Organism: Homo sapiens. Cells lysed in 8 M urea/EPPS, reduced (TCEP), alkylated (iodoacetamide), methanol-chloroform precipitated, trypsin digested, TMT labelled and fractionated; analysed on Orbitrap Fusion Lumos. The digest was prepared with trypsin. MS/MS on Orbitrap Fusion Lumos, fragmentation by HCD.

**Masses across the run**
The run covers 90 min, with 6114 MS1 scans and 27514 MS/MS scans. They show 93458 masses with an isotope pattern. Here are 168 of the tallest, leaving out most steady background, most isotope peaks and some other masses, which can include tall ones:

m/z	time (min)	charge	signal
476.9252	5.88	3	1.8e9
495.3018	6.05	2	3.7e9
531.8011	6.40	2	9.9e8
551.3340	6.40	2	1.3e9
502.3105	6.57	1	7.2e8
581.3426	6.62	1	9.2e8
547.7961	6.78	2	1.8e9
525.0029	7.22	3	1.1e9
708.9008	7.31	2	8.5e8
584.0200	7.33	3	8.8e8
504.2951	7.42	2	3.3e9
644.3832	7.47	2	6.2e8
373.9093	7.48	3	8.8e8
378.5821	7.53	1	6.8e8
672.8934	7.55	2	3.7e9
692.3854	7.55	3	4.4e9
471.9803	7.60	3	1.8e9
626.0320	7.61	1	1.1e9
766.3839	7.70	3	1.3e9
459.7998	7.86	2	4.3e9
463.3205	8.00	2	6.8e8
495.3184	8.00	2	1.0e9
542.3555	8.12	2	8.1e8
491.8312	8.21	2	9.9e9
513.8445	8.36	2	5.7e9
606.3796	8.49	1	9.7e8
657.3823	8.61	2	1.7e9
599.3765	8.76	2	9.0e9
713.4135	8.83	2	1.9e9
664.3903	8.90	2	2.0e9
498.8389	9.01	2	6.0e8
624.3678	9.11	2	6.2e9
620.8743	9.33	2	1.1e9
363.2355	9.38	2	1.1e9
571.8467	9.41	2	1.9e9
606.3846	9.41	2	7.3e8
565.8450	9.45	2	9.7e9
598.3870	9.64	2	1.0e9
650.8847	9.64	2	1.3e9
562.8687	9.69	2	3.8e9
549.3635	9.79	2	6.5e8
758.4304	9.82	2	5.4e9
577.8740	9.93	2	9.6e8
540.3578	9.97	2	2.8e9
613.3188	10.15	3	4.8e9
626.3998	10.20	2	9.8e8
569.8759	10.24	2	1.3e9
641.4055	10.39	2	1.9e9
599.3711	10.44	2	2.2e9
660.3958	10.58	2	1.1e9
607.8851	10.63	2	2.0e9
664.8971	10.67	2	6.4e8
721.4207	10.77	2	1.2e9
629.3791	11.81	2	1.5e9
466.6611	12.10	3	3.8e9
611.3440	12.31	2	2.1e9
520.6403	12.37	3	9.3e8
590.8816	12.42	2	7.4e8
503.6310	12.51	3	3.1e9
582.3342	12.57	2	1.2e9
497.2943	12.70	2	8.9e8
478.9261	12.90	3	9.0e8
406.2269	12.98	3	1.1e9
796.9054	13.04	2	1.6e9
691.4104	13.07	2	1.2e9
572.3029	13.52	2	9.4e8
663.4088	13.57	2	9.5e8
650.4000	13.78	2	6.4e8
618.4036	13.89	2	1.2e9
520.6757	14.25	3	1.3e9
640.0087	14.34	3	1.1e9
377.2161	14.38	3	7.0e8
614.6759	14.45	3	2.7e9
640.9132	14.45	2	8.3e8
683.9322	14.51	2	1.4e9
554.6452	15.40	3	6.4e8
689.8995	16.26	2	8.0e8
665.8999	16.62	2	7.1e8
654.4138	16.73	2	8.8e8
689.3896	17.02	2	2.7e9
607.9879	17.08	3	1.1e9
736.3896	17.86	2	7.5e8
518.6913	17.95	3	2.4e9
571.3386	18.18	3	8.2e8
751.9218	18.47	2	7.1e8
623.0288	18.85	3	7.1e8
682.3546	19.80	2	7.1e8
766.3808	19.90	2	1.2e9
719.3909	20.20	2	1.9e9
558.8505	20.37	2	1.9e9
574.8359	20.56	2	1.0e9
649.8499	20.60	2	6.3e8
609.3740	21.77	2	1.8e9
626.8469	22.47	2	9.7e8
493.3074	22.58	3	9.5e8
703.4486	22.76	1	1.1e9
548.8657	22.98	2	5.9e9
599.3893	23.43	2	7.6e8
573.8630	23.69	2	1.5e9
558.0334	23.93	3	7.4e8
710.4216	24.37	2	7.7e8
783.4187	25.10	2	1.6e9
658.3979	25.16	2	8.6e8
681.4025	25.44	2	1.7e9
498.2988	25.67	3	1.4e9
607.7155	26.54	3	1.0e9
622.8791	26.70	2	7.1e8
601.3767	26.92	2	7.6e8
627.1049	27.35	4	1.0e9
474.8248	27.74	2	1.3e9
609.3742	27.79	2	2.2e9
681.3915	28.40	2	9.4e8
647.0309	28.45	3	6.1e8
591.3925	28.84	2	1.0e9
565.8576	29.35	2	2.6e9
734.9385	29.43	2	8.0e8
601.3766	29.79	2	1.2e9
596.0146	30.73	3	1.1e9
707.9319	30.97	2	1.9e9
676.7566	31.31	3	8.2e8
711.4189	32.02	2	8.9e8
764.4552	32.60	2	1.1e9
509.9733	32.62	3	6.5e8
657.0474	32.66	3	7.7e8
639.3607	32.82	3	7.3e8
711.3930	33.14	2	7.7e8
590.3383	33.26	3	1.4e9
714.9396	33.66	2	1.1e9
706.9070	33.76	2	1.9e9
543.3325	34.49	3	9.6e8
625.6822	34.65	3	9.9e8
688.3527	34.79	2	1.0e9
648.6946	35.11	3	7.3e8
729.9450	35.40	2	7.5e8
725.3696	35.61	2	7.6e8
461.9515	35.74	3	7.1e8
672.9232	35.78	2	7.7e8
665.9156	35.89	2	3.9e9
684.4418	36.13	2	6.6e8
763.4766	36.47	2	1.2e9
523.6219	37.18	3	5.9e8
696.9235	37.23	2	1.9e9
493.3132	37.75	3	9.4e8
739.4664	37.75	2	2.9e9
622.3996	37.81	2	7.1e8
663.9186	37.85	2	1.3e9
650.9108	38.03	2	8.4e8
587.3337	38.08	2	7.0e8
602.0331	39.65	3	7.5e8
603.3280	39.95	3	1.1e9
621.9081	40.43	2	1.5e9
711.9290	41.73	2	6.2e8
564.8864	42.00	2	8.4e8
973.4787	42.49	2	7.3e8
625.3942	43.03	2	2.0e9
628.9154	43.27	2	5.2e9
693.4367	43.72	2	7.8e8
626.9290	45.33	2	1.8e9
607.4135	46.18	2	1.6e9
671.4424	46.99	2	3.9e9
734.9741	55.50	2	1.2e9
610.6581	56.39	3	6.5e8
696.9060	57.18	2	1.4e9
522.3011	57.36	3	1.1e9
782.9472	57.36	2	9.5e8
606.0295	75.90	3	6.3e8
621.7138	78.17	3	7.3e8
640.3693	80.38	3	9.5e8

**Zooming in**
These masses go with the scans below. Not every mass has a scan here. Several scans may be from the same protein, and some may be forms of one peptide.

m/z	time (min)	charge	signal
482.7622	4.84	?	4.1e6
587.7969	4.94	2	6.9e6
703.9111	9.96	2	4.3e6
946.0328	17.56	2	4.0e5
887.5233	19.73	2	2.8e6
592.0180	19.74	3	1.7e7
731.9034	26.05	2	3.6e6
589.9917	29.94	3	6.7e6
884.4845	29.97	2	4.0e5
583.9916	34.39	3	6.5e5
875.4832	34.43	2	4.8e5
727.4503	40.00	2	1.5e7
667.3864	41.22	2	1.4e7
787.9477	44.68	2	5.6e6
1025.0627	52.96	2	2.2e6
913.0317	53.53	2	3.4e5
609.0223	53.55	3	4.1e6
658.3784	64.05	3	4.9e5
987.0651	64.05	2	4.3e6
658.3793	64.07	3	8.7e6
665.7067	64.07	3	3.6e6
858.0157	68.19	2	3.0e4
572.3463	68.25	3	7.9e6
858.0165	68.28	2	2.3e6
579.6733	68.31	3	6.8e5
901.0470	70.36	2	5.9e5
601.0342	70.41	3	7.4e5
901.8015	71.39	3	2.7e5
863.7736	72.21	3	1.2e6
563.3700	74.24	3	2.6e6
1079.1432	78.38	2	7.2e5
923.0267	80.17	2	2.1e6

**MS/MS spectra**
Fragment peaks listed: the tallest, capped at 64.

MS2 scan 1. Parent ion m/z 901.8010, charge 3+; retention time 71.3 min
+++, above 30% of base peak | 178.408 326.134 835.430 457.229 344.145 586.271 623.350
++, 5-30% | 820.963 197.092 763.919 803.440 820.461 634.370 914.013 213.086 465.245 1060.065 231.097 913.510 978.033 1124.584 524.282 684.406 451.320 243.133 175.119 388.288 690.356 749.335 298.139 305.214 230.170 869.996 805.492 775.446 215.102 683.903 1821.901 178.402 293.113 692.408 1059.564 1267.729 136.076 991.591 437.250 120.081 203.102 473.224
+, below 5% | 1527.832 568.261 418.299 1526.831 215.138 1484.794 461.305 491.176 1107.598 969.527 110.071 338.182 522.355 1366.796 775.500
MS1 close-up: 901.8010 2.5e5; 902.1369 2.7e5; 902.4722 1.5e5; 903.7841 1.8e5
First choice: (ac)-ATELEYESVLC(cam)VK(tmtpro)PDVSVYR
P(correct): 99%
Explained peaks: 136.076 -> imm(Y), 175.119 -> y(1), 197.092 -> b(2)-H2O, 203.102 -> int(TE-CO), 213.086 -> int(PD), 215.102 -> b(2), 215.138 -> int(EL-CO), 231.097 -> int(TE), 243.133 -> int(EL), 293.113 -> int(EY), 305.214 -> cleaved tag, 326.134 -> b(3)-H2O, 338.182 -> y(2), 344.145 -> b(3), 437.250 -> y(3), 457.229 -> b(4), 473.224 -> int(TELE), 524.282 -> y(4), 568.261 -> b(5)-H2O, 586.271 -> b(5), 623.350 -> y(5), 634.370 -> y(8) 2+, 683.903 -> y(9) 2+, 684.406 -> y(9) 2+ iso1, 692.408 -> int(C(cam)VK(tmtpro)), 749.335 -> b(6), 763.919 -> y(10) 2+, 805.492 -> int(LC(cam)VK(tmtpro)), 820.461 -> y(11) 2+, 820.963 -> y(11) 2+ iso1, 835.430 -> y(7), 869.996 -> y(12) 2+, 913.510 -> y(13) 2+, 914.013 -> y(13) 2+ iso1, 969.527 -> y(14)-NH3 2+, 978.033 -> y(14) 2+, 1059.564 -> y(15) 2+, 1267.729 -> y(8), 1366.796 -> y(9), 1526.831 -> y(10), 1527.832 -> y(10) iso1

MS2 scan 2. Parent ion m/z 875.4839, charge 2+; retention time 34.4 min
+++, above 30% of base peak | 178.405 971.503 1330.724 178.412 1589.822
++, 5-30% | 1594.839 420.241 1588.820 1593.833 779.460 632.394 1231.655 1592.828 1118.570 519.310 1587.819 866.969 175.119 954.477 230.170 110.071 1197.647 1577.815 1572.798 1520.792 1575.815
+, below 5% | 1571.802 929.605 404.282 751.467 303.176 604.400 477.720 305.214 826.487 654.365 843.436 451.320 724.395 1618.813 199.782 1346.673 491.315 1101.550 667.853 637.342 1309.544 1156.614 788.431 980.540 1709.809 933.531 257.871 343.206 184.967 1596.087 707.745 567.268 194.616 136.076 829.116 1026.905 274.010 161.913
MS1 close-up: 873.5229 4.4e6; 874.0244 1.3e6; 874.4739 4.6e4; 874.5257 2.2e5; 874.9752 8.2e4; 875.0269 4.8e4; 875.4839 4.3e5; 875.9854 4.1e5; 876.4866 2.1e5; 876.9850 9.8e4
First choice: (tmtpro)-DVLFPGYTHLQR
P(correct): 99%
Explained peaks: 110.071 -> imm(H), 136.076 -> imm(Y), 175.119 -> y(1), 303.176 -> y(2), 305.214 -> cleaved tag, 420.241 -> b(1), 491.315 -> a(2), 519.310 -> b(2), 604.400 -> a(3), 632.394 -> b(3), 637.342 -> y(5)-NH3, 654.365 -> y(5), 667.853 -> b(9) 2+, 724.395 -> b(10) 2+, 751.467 -> a(4), 779.460 -> b(4), 788.431 -> b(11) 2+, 866.969 -> precursor-NH3 2+, 933.531 -> b(6), 954.477 -> y(8)-NH3, 971.503 -> y(8), 1101.550 -> y(9)-NH3, 1118.570 -> y(9), 1197.647 -> b(8), 1231.655 -> y(10), 1330.724 -> y(11)

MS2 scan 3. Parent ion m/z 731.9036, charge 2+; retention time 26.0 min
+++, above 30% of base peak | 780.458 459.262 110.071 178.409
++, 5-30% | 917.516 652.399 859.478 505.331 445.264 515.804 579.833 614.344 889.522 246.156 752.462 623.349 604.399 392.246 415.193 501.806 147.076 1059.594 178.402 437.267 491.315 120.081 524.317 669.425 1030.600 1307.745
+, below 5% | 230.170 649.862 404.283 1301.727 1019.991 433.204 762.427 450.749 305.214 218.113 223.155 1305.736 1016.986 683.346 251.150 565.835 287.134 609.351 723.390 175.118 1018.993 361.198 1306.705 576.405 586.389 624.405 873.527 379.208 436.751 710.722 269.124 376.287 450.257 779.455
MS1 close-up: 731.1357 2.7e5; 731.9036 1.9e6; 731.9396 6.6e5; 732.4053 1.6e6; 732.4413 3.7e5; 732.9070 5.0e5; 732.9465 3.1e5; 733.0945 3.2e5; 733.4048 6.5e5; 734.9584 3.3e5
First choice: (tmtpro)-SIFQHIQSAQ
P(correct): 99%
Explained peaks: 110.071 -> imm(H), 120.081 -> imm(F), 147.076 -> y(1), 218.113 -> y(2), 223.155 -> int(HI-CO), 251.150 -> int(HI), 287.134 -> y(3)-H2O, 305.214 -> cleaved tag, 379.208 -> int(QHI), 392.246 -> b(1), 415.193 -> y(4)-H2O, 433.204 -> y(4), 450.257 -> b(5)-H2O 2+, 450.749 -> b(5)-NH3 2+, 459.262 -> b(5) 2+, 505.331 -> b(2), 515.804 -> b(6) 2+, 579.833 -> b(7) 2+, 614.344 -> b(8)-H2O 2+, 623.349 -> b(8) 2+, 624.405 -> a(3), 649.862 -> b(9)-H2O 2+, 652.399 -> b(3), 683.346 -> y(6), 723.390 -> precursor-NH3 2+, 752.462 -> a(4), 780.458 -> b(4), 889.522 -> a(5), 917.516 -> b(5), 1030.600 -> b(6)

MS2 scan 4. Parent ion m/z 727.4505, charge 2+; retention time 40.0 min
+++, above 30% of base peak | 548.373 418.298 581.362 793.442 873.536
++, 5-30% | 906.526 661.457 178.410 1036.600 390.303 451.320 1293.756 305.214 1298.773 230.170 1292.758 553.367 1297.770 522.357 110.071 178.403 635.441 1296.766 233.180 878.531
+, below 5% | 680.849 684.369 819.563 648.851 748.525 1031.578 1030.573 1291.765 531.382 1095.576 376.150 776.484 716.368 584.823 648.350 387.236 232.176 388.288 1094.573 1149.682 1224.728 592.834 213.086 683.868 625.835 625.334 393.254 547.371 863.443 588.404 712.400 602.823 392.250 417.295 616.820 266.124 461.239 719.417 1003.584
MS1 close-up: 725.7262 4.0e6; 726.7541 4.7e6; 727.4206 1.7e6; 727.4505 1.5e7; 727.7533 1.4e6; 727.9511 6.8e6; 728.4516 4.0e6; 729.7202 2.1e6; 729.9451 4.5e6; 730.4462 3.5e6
First choice: (tmtpro)-LYPDIPK(tmtpro)
P(correct): 99%
Explained peaks: 213.086 -> int(PD), 305.214 -> cleaved tag, 376.150 -> int(YPD), 390.303 -> a(1), 418.298 -> b(1), 451.320 -> y(1), 548.373 -> y(2), 553.367 -> a(2), 581.362 -> b(2), 661.457 -> y(3), 776.484 -> y(4), 793.442 -> b(4), 873.536 -> y(5), 878.531 -> a(5), 906.526 -> b(5), 1003.584 -> b(6), 1036.600 -> y(6)

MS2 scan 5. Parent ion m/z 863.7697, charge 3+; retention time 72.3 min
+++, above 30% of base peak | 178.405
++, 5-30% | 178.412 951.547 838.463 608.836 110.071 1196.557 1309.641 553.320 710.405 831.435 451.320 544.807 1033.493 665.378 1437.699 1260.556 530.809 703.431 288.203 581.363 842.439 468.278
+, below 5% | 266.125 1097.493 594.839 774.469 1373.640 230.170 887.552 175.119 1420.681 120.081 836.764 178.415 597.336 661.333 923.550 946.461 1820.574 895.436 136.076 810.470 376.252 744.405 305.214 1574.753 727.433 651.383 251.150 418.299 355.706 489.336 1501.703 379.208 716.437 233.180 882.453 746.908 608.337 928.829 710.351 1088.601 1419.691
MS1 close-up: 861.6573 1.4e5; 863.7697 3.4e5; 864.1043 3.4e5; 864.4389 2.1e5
First choice: (tmtpro)-YLEQLHQLYSDSFPM(ox)ELR
P(correct): 99%
Explained peaks: 110.071 -> imm(H), 120.081 -> imm(F), 136.076 -> imm(Y), 175.119 -> y(1), 288.203 -> y(2), 305.214 -> cleaved tag, 379.208 -> int(QLH), 468.278 -> b(1), 544.807 -> b(6) 2+, 581.363 -> b(2), 597.336 -> y(5)-CH4SO, 608.836 -> b(7) 2+, 661.333 -> y(5), 665.378 -> b(8) 2+, 710.405 -> b(3), 744.405 -> y(6)-CH4SO, 746.908 -> b(9) 2+, 810.470 -> a(4), 831.435 -> y(7)-CH4SO, 838.463 -> b(4), 842.439 -> precursor-CH4SO 3+, 882.453 -> b(12)-H2O 2+, 895.436 -> y(7), 923.550 -> a(5), 946.461 -> y(8)-CH4SO, 951.547 -> b(5), 1033.493 -> y(9)-CH4SO, 1088.601 -> b(6), 1097.493 -> y(9), 1196.557 -> y(10)-CH4SO, 1260.556 -> y(10), 1309.641 -> y(11)-CH4SO, 1373.640 -> y(11), 1437.699 -> y(12)-CH4SO, 1501.703 -> y(12), 1574.753 -> y(13)-CH4SO

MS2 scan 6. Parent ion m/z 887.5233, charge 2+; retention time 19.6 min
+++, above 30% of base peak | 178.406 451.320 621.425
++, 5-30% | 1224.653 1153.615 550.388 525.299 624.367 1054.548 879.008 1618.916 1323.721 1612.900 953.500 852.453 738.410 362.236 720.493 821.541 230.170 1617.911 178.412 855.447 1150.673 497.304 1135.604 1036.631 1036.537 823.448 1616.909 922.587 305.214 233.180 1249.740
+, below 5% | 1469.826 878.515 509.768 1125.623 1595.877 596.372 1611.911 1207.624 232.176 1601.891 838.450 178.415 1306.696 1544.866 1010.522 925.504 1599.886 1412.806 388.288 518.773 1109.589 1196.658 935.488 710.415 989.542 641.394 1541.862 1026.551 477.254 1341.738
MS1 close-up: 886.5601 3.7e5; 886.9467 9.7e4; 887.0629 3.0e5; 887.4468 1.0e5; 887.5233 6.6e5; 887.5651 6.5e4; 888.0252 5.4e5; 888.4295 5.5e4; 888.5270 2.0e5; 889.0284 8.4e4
First choice: (tmtpro)-GYVNNTTVAVK(tmtpro)
P(correct): 99%
Explained peaks: 305.214 -> cleaved tag, 362.236 -> b(1), 451.320 -> y(1), 497.304 -> a(2), 525.299 -> b(2), 550.388 -> y(2), 596.372 -> a(3), 621.425 -> y(3), 624.367 -> b(3), 710.415 -> a(4), 720.493 -> y(4), 738.410 -> b(4), 821.541 -> y(5), 852.453 -> b(5), 878.515 -> precursor-H2O 2+, 879.008 -> precursor-NH3 2+, 922.587 -> y(6), 925.504 -> a(6), 935.488 -> b(6)-H2O, 953.500 -> b(6), 1026.551 -> a(7), 1036.537 -> b(7)-H2O, 1036.631 -> y(7), 1054.548 -> b(7), 1125.623 -> a(8), 1135.604 -> b(8)-H2O, 1150.673 -> y(8), 1153.615 -> b(8), 1196.658 -> a(9), 1207.624 -> b(9)-NH3, 1224.653 -> b(9), 1249.740 -> y(9), 1306.696 -> b(10)-NH3, 1323.721 -> b(10), 1412.806 -> y(10)

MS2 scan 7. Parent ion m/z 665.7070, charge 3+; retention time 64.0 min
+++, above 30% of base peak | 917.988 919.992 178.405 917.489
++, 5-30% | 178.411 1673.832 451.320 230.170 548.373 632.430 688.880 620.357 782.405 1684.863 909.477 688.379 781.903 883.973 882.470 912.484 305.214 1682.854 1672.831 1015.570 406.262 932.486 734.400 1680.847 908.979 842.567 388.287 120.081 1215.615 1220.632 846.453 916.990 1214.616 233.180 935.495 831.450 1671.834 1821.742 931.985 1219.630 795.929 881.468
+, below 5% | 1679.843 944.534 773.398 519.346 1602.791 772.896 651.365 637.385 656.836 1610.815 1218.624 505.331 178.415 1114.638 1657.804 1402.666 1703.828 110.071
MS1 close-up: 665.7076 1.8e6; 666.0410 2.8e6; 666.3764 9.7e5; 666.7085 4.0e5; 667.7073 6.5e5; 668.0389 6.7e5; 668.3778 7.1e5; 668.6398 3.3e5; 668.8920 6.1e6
First choice: (tmtpro)-TVDNFVALATGEK(tmtpro) with a sodium ion in place of a proton (+21.982 Da) (unlocalised)
P(correct): 40%
Explained peaks: 120.081 -> imm(F), 305.214 -> cleaved tag, 406.262 -> b(1), 451.320 -> y(1), 505.331 -> b(2), 620.357 -> b(3), 688.379 -> y(10) 2+, 688.880 -> y(10) 2+ iso1, 734.400 -> b(4), 831.450 -> y(5), 881.468 -> b(5), 944.534 -> y(6), 1015.570 -> y(7), 1114.638 -> y(8)

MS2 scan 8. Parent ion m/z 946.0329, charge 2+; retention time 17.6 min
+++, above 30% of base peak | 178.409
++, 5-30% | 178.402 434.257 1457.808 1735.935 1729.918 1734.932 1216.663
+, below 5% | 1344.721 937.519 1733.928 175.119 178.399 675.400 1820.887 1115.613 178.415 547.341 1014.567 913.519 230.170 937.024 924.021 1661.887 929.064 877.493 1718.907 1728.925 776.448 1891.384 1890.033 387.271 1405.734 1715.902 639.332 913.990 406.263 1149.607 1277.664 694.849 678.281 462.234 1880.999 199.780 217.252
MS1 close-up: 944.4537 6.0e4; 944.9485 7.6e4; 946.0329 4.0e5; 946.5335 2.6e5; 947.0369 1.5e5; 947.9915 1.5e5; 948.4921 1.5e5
First choice: (tmtpro)-EIQTTTGNQQVLVR
P(correct): 99%
Explained peaks: 175.119 -> y(1), 387.271 -> y(3), 406.263 -> a(1), 434.257 -> b(1), 547.341 -> b(2), 675.400 -> b(3), 776.448 -> b(4), 877.493 -> b(5), 913.519 -> y(8), 937.024 -> precursor-H2O 2+, 937.519 -> precursor-NH3 2+, 1014.567 -> y(9), 1115.613 -> y(10), 1149.607 -> b(8), 1216.663 -> y(11), 1277.664 -> b(9), 1344.721 -> y(12), 1405.734 -> b(10), 1457.808 -> y(13)

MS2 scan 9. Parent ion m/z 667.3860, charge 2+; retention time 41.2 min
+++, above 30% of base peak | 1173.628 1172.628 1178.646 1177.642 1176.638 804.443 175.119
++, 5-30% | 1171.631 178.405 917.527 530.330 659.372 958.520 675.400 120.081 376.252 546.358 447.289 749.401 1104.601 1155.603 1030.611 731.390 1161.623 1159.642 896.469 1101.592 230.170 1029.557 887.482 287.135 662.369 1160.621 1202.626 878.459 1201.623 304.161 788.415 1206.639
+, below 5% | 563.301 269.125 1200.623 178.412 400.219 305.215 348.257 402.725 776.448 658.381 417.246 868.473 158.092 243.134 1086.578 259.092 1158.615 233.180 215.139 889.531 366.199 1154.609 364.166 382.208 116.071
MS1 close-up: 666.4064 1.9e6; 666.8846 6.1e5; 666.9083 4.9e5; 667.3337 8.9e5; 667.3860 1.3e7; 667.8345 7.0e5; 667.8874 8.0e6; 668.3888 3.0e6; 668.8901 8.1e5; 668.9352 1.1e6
First choice: (tmtpro)-AAVEELLER
P(correct): 99%
Explained peaks: 158.092 -> y(1)-NH3, 175.119 -> y(1), 287.135 -> y(2)-NH3, 304.161 -> y(2), 305.215 -> cleaved tag, 348.257 -> a(1), 376.252 -> b(1), 400.219 -> y(3)-NH3, 417.246 -> y(3), 447.289 -> b(2), 530.330 -> y(4), 546.358 -> b(3), 658.381 -> precursor-H2O 2+, 659.372 -> y(5), 675.400 -> b(4), 776.448 -> a(5), 788.415 -> y(6), 804.443 -> b(5), 887.482 -> y(7), 889.531 -> a(6), 917.527 -> b(6), 958.520 -> y(8), 1030.611 -> b(7)

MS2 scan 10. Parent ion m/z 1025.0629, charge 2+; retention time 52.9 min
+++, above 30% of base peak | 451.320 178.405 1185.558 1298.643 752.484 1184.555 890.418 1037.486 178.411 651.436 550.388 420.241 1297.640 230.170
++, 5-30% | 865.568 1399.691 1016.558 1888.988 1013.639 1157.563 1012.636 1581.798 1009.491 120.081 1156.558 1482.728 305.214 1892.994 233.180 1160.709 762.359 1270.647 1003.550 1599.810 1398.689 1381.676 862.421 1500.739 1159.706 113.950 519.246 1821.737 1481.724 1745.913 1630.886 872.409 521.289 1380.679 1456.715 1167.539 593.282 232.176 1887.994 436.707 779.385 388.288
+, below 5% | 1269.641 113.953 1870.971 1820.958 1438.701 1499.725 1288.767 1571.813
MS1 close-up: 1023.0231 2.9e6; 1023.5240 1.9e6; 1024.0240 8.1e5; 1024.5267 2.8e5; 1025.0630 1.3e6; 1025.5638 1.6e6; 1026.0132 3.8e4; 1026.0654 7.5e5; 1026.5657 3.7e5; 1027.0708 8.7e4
First choice: (tmtpro)-DTN(-nh3)GSQFFITTVK(tmtpro)
P(correct): 50%
Not ruled out: (tmtpro)-DTNGSQ(-nh3)FFITTVK(tmtpro) - 20%
The doubt is over which residue is modified.
Explained peaks for the first candidate: 120.081 -> imm(F), 305.214 -> cleaved tag, 420.241 -> b(1), 451.320 -> y(1), 521.289 -> b(2), 550.388 -> y(2), 651.436 -> y(3), 752.484 -> y(4), 762.359 -> b(5), 862.421 -> a(6), 865.568 -> y(5), 872.409 -> b(6)-H2O, 890.418 -> b(6), 1009.491 -> a(7), 1012.636 -> y(6), 1013.639 -> y(6) iso1, 1016.558 -> precursor-NH3 2+, 1037.486 -> b(7), 1156.558 -> a(8), 1157.563 -> a(8) iso1, 1159.706 -> y(7), 1184.555 -> b(8), 1185.558 -> b(8) iso1, 1269.641 -> a(9), 1297.640 -> b(9), 1380.679 -> b(10)-H2O, 1381.676 -> b(10)-H2O iso1, 1398.689 -> b(10), 1481.724 -> b(11)-H2O, 1499.725 -> b(11)

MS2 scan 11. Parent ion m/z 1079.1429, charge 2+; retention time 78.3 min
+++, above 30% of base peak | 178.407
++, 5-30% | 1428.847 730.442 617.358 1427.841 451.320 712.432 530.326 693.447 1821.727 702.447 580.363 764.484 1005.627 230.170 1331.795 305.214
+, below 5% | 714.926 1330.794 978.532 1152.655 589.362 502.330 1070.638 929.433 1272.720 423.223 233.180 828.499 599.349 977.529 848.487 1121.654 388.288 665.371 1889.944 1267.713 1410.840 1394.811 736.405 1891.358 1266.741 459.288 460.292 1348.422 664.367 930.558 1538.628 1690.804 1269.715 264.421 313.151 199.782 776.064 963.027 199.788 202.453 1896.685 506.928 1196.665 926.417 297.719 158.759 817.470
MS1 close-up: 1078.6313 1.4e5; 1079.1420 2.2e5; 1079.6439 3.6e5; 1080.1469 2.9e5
First choice: (tmtpro)-PGASLPPLDLQALEK(tmtpro)
P(correct): 99%
Explained peaks: 305.214 -> cleaved tag, 423.223 -> int(PPLD), 451.320 -> y(1), 459.288 -> b(2), 502.330 -> a(3), 530.326 -> b(3), 580.363 -> y(2), 589.362 -> a(4), 599.349 -> b(4)-H2O, 617.358 -> b(4), 664.367 -> int(PPLDLQ), 693.447 -> y(3), 702.447 -> a(5), 712.432 -> b(5)-H2O, 730.442 -> b(5), 764.484 -> y(4), 1005.627 -> y(6), 1070.638 -> precursor-NH3 2+, 1152.655 -> b(9), 1330.794 -> y(9), 1331.795 -> y(9) iso1, 1427.841 -> y(10)

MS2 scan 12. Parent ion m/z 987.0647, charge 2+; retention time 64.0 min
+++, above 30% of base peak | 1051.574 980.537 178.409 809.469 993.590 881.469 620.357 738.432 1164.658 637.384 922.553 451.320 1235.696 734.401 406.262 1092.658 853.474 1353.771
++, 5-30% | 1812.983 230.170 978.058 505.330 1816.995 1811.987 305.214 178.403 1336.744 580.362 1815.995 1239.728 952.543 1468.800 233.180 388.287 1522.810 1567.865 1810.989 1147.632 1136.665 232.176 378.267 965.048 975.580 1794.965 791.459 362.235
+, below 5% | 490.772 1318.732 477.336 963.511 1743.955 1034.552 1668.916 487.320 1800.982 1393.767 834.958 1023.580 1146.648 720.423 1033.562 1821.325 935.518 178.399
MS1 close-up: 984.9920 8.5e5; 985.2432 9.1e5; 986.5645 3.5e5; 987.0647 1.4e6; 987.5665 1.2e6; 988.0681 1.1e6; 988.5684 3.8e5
First choice: (tmtpro)-TVDNFVALATGEK(tmtpro)
P(correct): 99%
Explained peaks: 305.214 -> cleaved tag, 378.267 -> a(1), 406.262 -> b(1), 451.320 -> y(1), 477.336 -> a(2), 487.320 -> b(2)-H2O, 505.330 -> b(2), 580.362 -> y(2), 620.357 -> b(3), 637.384 -> y(3), 720.423 -> y(4)-H2O, 734.401 -> b(4), 738.432 -> y(4), 791.459 -> y(5)-H2O, 809.469 -> y(5), 853.474 -> a(5), 881.469 -> b(5), 922.553 -> y(6), 952.543 -> a(6), 963.511 -> b(6)-NH3, 975.580 -> y(7)-H2O, 978.058 -> precursor-H2O 2+, 980.537 -> b(6), 993.590 -> y(7), 1023.580 -> a(7), 1033.562 -> b(7)-H2O, 1034.552 -> b(7)-NH3, 1051.574 -> b(7), 1092.658 -> y(8), 1136.665 -> a(8), 1146.648 -> b(8)-H2O, 1147.632 -> b(8)-NH3, 1164.658 -> b(8), 1235.696 -> b(9), 1239.728 -> y(9), 1318.732 -> b(10)-H2O, 1336.744 -> b(10), 1353.771 -> y(10), 1393.767 -> b(11), 1468.800 -> y(11), 1522.810 -> b(12), 1567.865 -> y(12)

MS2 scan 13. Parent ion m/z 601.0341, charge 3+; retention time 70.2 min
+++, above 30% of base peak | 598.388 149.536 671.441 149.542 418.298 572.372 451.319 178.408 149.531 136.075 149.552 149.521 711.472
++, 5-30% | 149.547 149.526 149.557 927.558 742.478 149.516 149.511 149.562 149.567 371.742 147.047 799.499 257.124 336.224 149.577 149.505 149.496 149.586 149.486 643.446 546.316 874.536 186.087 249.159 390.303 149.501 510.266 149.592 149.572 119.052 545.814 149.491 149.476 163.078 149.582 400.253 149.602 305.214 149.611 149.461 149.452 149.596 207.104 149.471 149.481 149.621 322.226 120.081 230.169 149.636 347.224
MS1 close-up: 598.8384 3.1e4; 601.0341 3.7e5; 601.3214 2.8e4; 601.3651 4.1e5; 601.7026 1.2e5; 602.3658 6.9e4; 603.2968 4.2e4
First choice: (tmtpro)-LPGVAGQYLFK(tmtpro)
P(correct): 99%
Explained peaks: 120.081 -> imm(F), 136.075 -> imm(Y), 257.124 -> int(AGQ), 305.214 -> cleaved tag, 390.303 -> a(1), 418.298 -> b(1), 451.319 -> y(1), 510.266 -> int(PGVAGQ), 572.372 -> b(3), 598.388 -> y(2), 643.446 -> a(4), 671.441 -> b(4), 711.472 -> y(3), 742.478 -> b(5), 799.499 -> b(6), 874.536 -> y(4), 927.558 -> b(7)

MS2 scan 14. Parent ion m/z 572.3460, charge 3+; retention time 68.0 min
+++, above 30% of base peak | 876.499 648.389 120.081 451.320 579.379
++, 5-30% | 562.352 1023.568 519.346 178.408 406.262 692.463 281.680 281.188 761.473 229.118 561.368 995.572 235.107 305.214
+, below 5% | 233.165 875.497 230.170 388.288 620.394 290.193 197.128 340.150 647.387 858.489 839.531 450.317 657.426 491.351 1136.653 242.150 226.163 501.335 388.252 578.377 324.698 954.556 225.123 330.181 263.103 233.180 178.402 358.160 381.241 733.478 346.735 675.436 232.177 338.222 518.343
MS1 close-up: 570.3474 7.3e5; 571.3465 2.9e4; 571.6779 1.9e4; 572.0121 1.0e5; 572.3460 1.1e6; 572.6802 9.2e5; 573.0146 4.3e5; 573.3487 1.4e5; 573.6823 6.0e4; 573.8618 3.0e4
First choice: (tmtpro)-TIEIDFLQK(tmtpro)
P(correct): 99%
Explained peaks: 120.081 -> imm(F), 226.163 -> y(1) 2+, 229.118 -> int(ID), 235.107 -> int(DF-CO), 242.150 -> int(LQ), 263.103 -> int(DF), 281.680 -> y(2)-NH3 2+, 290.193 -> y(2) 2+, 305.214 -> cleaved tag, 338.222 -> y(3)-NH3 2+, 340.150 -> int(EID-H2O), 346.735 -> y(3) 2+, 358.160 -> int(EID), 406.262 -> b(1), 451.320 -> y(1), 491.351 -> a(2), 501.335 -> b(2)-H2O, 519.346 -> b(2), 561.368 -> y(2)-H2O, 562.352 -> y(2)-NH3, 579.379 -> y(2), 620.394 -> a(3), 648.389 -> b(3), 675.436 -> y(3)-NH3, 692.463 -> y(3), 733.478 -> a(4), 761.473 -> b(4), 839.531 -> y(4), 858.489 -> b(5)-H2O, 876.499 -> b(5), 954.556 -> y(5), 995.572 -> a(6), 1023.568 -> b(6), 1136.653 -> b(7)

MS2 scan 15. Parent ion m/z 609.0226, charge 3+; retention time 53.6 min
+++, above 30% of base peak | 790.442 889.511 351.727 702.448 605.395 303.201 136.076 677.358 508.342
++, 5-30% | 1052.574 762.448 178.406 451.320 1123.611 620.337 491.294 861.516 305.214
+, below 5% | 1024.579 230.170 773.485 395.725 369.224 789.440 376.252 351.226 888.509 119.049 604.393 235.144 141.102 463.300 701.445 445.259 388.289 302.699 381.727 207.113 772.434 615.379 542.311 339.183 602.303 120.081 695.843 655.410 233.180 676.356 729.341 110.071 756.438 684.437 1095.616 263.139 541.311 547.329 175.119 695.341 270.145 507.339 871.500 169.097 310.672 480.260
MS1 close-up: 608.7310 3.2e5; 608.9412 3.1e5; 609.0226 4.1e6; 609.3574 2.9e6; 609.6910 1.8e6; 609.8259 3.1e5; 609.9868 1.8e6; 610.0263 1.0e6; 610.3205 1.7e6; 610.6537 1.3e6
First choice: (tmtpro)-WEGLVYAPPGK(tmtpro)
P(correct): 99%
Explained peaks: 136.076 -> imm(Y), 141.102 -> int(AP-CO), 169.097 -> int(AP), 235.144 -> int(VY-CO), 263.139 -> int(VY), 303.201 -> y(3) 2+, 305.214 -> cleaved tag, 351.727 -> y(4) 2+, 451.320 -> y(1), 463.300 -> a(1), 491.294 -> b(1), 508.342 -> y(2), 605.395 -> y(3), 620.337 -> b(2), 677.358 -> b(3), 684.437 -> y(4)-H2O, 702.448 -> y(4), 762.448 -> a(4), 772.434 -> b(4)-H2O, 773.485 -> y(5), 790.442 -> b(4), 861.516 -> a(5), 871.500 -> b(5)-H2O, 889.511 -> b(5), 1024.579 -> a(6), 1052.574 -> b(6), 1095.616 -> a(7), 1123.611 -> b(7)

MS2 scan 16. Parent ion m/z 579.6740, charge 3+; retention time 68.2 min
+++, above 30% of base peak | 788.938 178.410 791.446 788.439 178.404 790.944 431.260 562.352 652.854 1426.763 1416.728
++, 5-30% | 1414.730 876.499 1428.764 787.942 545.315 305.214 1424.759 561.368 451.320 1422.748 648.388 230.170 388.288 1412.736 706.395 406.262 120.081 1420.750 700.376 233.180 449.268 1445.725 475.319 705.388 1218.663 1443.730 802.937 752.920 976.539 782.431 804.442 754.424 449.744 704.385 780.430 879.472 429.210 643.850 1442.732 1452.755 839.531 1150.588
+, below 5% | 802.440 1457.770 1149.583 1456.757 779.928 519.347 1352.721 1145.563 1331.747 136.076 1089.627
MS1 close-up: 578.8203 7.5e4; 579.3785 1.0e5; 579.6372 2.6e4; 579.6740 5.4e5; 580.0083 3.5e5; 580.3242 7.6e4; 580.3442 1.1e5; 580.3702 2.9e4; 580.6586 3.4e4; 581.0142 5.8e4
First choice: (tmtpro)-TIEIDFLQK(tmtpro) and a sodium ion in place of a proton (+21.982 Da), position not fixed by the fragments
P(correct): 40%
Explained peaks: 120.081 -> imm(F), 305.214 -> cleaved tag, 406.262 -> b(1), 451.320 -> y(1), 519.347 -> b(2), 545.315 -> y(6) 2+, 561.368 -> y(2)-H2O, 562.352 -> y(2)-NH3, 648.388 -> b(3), 839.531 -> y(4), 976.539 -> y(5), 1089.627 -> y(6), 1218.663 -> y(7), 1331.747 -> y(8)

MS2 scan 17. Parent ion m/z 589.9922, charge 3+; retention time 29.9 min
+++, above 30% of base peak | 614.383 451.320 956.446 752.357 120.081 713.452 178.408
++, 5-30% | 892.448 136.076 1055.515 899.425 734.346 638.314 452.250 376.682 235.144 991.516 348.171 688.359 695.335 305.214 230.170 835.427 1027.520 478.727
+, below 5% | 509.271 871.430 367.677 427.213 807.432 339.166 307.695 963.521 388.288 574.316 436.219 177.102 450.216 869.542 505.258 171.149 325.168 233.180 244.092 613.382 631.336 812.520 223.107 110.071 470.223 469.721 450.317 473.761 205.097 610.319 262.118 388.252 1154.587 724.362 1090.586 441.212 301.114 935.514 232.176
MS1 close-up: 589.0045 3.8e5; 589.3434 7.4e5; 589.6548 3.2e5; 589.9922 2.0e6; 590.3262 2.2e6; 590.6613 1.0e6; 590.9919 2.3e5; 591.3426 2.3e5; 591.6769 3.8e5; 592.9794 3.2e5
First choice: (tmtpro)-M(ox)GEGGFGVVYK(tmtpro)
P(correct): 99%
Explained peaks: 120.081 -> imm(F), 136.076 -> imm(Y), 177.102 -> int(GF-CO), 205.097 -> int(GF), 244.092 -> int(GEG), 262.118 -> int(GGF), 301.114 -> int(GEGG), 305.214 -> cleaved tag, 307.695 -> y(2) 2+, 451.320 -> y(1), 452.250 -> b(1), 509.271 -> b(2), 574.316 -> b(3)-CH4SO, 610.319 -> a(3), 614.383 -> y(2), 631.336 -> b(4)-CH4SO, 638.314 -> b(3), 688.359 -> b(5)-CH4SO, 695.335 -> b(4), 713.452 -> y(3), 724.362 -> a(5), 734.346 -> b(5)-H2O, 752.357 -> b(5), 812.520 -> y(4), 835.427 -> b(6)-CH4SO, 869.542 -> y(5), 871.430 -> a(6), 892.448 -> b(7)-CH4SO, 899.425 -> b(6), 956.446 -> b(7), 991.516 -> b(8)-CH4SO, 1027.520 -> a(8), 1055.515 -> b(8), 1090.586 -> b(9)-CH4SO, 1154.587 -> b(9)

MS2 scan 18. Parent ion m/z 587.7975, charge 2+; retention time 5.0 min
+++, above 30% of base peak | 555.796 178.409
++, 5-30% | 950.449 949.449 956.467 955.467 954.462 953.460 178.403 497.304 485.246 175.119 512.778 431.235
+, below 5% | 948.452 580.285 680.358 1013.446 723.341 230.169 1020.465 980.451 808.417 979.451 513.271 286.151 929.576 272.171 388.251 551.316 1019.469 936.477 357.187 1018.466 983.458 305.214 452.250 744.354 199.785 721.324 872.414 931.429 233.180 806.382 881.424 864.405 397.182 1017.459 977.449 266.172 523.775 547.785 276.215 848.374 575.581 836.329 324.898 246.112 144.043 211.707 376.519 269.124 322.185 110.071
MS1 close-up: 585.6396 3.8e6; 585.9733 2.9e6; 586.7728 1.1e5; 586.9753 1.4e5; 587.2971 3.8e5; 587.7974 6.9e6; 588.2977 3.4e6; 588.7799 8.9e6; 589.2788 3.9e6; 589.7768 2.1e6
First choice: not identified

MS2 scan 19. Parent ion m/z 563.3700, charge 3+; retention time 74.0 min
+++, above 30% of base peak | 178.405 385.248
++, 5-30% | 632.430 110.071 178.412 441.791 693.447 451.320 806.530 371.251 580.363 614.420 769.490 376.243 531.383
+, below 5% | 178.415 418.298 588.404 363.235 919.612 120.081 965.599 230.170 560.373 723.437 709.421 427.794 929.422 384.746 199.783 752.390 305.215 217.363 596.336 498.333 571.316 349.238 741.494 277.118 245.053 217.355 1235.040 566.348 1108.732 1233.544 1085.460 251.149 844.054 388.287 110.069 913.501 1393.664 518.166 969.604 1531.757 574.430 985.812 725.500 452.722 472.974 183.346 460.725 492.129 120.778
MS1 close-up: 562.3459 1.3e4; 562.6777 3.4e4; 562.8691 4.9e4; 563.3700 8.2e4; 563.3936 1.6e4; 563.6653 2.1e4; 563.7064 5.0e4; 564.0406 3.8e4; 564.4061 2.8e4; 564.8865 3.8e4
First choice: (tmtpro)-LLTHLLLEK(tmtpro)
P(correct): 99%
Explained peaks: 110.071 -> imm(H), 251.149 -> int(HL), 305.215 -> cleaved tag, 376.243 -> b(4)-H2O 2+, 385.248 -> b(4) 2+, 418.298 -> b(1), 441.791 -> b(5) 2+, 451.320 -> y(1), 498.333 -> b(6) 2+, 531.383 -> b(2), 580.363 -> y(2), 614.420 -> b(3)-H2O, 632.430 -> b(3), 693.447 -> y(3), 741.494 -> a(4), 769.490 -> b(4), 806.530 -> y(4), 919.612 -> y(5), 1108.732 -> b(7)

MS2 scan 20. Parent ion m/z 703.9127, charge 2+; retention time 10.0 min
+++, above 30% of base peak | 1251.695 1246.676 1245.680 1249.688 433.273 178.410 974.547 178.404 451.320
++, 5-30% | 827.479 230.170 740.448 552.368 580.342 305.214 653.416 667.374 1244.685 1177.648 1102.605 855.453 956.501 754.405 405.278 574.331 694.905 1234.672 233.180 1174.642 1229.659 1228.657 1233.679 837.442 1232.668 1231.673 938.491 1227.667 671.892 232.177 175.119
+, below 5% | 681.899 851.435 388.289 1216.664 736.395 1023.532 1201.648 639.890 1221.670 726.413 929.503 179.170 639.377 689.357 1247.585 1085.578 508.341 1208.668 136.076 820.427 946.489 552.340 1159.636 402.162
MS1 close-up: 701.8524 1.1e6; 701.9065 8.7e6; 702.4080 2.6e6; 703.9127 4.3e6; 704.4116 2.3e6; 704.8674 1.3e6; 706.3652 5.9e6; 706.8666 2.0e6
First choice: (tmtpro)-QFSSTTK(tmtpro)
P(correct): 99%
Explained peaks: 305.214 -> cleaved tag, 405.278 -> a(1), 433.273 -> b(1), 451.320 -> y(1), 552.368 -> y(2), 580.342 -> b(2), 639.377 -> a(3), 653.416 -> y(3), 667.374 -> b(3), 694.905 -> precursor-H2O 2+, 726.413 -> a(4), 736.395 -> b(4)-H2O, 740.448 -> y(4), 754.405 -> b(4), 827.479 -> y(5), 837.442 -> b(5)-H2O, 855.453 -> b(5), 938.491 -> b(6)-H2O, 956.501 -> b(6), 974.547 -> y(6)

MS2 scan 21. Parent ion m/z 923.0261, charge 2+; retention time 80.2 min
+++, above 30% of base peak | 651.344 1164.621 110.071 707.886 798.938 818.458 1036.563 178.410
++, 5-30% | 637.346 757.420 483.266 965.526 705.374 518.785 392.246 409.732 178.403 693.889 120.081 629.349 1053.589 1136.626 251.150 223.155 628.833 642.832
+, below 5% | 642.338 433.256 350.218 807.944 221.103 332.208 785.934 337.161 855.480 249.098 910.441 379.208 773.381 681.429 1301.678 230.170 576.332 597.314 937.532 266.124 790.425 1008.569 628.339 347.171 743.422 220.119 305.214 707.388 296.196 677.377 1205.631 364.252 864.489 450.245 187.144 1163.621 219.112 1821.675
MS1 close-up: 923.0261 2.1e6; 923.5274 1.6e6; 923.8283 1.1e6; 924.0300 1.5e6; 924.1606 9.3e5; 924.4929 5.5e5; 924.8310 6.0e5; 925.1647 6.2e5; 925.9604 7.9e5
First choice: (tmtpro)-SPSELFAQHIVTIV
P(correct): 99%
Explained peaks: 110.071 -> imm(H), 120.081 -> imm(F), 219.112 -> int(FA), 223.155 -> int(HI-CO), 251.150 -> int(HI), 266.124 -> int(QH), 305.214 -> cleaved tag, 337.161 -> int(AQH), 347.171 -> int(FAQ), 350.218 -> int(HIV), 364.252 -> a(1), 379.208 -> int(QHI), 392.246 -> b(1), 450.245 -> int(AQHI), 576.332 -> b(3), 642.338 -> b(9)-H2O 2+, 642.832 -> b(9)-NH3 2+, 651.344 -> b(9) 2+, 677.377 -> a(4), 681.429 -> y(6), 705.374 -> b(4), 707.886 -> b(10) 2+, 757.420 -> b(11) 2+, 798.938 -> b(12)-H2O 2+, 807.944 -> b(12) 2+, 818.458 -> b(5), 855.480 -> b(13)-H2O 2+, 864.489 -> b(13) 2+, 937.532 -> a(6), 965.526 -> b(6), 1008.569 -> a(7), 1036.563 -> b(7), 1136.626 -> a(8), 1164.621 -> b(8), 1301.678 -> b(9)

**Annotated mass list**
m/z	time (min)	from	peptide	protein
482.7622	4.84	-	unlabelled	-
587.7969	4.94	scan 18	unlabelled	-
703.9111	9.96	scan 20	(tmtpro)-QFSSTTK(tmtpro)	STAT3
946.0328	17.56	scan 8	(tmtpro)-EIQTTTGNQQVLVR	RDH11
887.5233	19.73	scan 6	(tmtpro)-GYVNNTTVAVK(tmtpro)	IRAK4
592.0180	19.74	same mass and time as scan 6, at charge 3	(tmtpro)-GYVNNTTVAVK(tmtpro)	IRAK4
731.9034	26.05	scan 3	(tmtpro)-SIFQHIQSAQ	THRAP3
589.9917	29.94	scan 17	(tmtpro)-M(ox)GEGGFGVVYK(tmtpro)	IRAK4
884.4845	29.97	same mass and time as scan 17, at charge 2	(tmtpro)-M(ox)GEGGFGVVYK(tmtpro)	IRAK4
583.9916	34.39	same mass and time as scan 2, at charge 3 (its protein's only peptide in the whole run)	(tmtpro)-DVLFPGYTHLQR	ASL (rests on one peptide)
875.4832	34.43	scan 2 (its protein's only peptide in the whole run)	(tmtpro)-DVLFPGYTHLQR	ASL (rests on one peptide)
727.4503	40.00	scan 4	(tmtpro)-LYPDIPK(tmtpro)	STAT3 (or a close relative)
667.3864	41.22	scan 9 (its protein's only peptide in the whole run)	(tmtpro)-AAVEELLER	TBCC (rests on one peptide)
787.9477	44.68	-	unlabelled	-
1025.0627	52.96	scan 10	(tmtpro)-DTN(-nh3)GSQFFITTVK(tmtpro) (uncertain)	PPIB, if the peptide is right
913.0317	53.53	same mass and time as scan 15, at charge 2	(tmtpro)-WEGLVYAPPGK(tmtpro)	THRAP3
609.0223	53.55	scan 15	(tmtpro)-WEGLVYAPPGK(tmtpro)	THRAP3
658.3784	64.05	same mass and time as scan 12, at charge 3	(tmtpro)-TVDNFVALATGEK(tmtpro)	PPIB
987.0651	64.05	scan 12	(tmtpro)-TVDNFVALATGEK(tmtpro)	PPIB
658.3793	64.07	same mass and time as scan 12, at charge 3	(tmtpro)-TVDNFVALATGEK(tmtpro)	PPIB
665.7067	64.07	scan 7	(tmtpro)-TVDNFVALATGEK(tmtpro) with a sodium ion in place of a proton (+21.982 Da); the site is not settled (only a guess)	PPIB, if the peptide is right
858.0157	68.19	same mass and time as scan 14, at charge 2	(tmtpro)-TIEIDFLQK(tmtpro)	NSF
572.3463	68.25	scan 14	(tmtpro)-TIEIDFLQK(tmtpro)	NSF
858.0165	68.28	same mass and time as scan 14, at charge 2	(tmtpro)-TIEIDFLQK(tmtpro)	NSF
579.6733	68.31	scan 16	(tmtpro)-TIEIDFLQK(tmtpro) with a sodium ion in place of a proton (+21.982 Da) (unlocalised) (only a guess)	NSF, if the peptide is right
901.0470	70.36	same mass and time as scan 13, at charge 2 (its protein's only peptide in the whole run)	(tmtpro)-LPGVAGQYLFK(tmtpro)	METTL16 (rests on one peptide)
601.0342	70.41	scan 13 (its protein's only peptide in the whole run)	(tmtpro)-LPGVAGQYLFK(tmtpro)	METTL16 (rests on one peptide)
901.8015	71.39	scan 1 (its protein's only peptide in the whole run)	(ac)-ATELEYESVLC(cam)VK(tmtpro)PDVSVYR	NECAP1 (rests on one peptide)
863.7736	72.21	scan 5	(tmtpro)-YLEQLHQLYSDSFPM(ox)ELR	STAT3
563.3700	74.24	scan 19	(tmtpro)-LLTHLLLEK(tmtpro)	RDH11
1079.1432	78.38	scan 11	(tmtpro)-PGASLPPLDLQALEK(tmtpro)	PC
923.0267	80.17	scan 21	(tmtpro)-SPSELFAQHIVTIV	THRAP3

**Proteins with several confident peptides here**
- Scans 3, 15 and 21: 3 peptides of Thyroid hormone receptor-associated protein 3 (THRAP3, Q9Y2W1). These scans cover residues 471-481, 609-618 and 622-635 of its 955 residues.
- Scans 4, 5 and 20: 3 peptides of Signal transducer and activator of transcription 3 (STAT3, P40763). These scans cover residues 14-31, 511-517 and 673-679 of its 770 residues. 1 of the peptides could also come from a close relative.
- Scans 6 and 17: 2 peptides of Interleukin-1 receptor-associated kinase 4 (IRAK4, Q9NWZ3). These scans cover residues 192-213 of its 460 residues.
- Scans 8 and 19: 2 peptides of Retinol dehydrogenase 11 (RDH11, Q8TC12). These scans cover residues 84-97 and 155-163 of its 318 residues.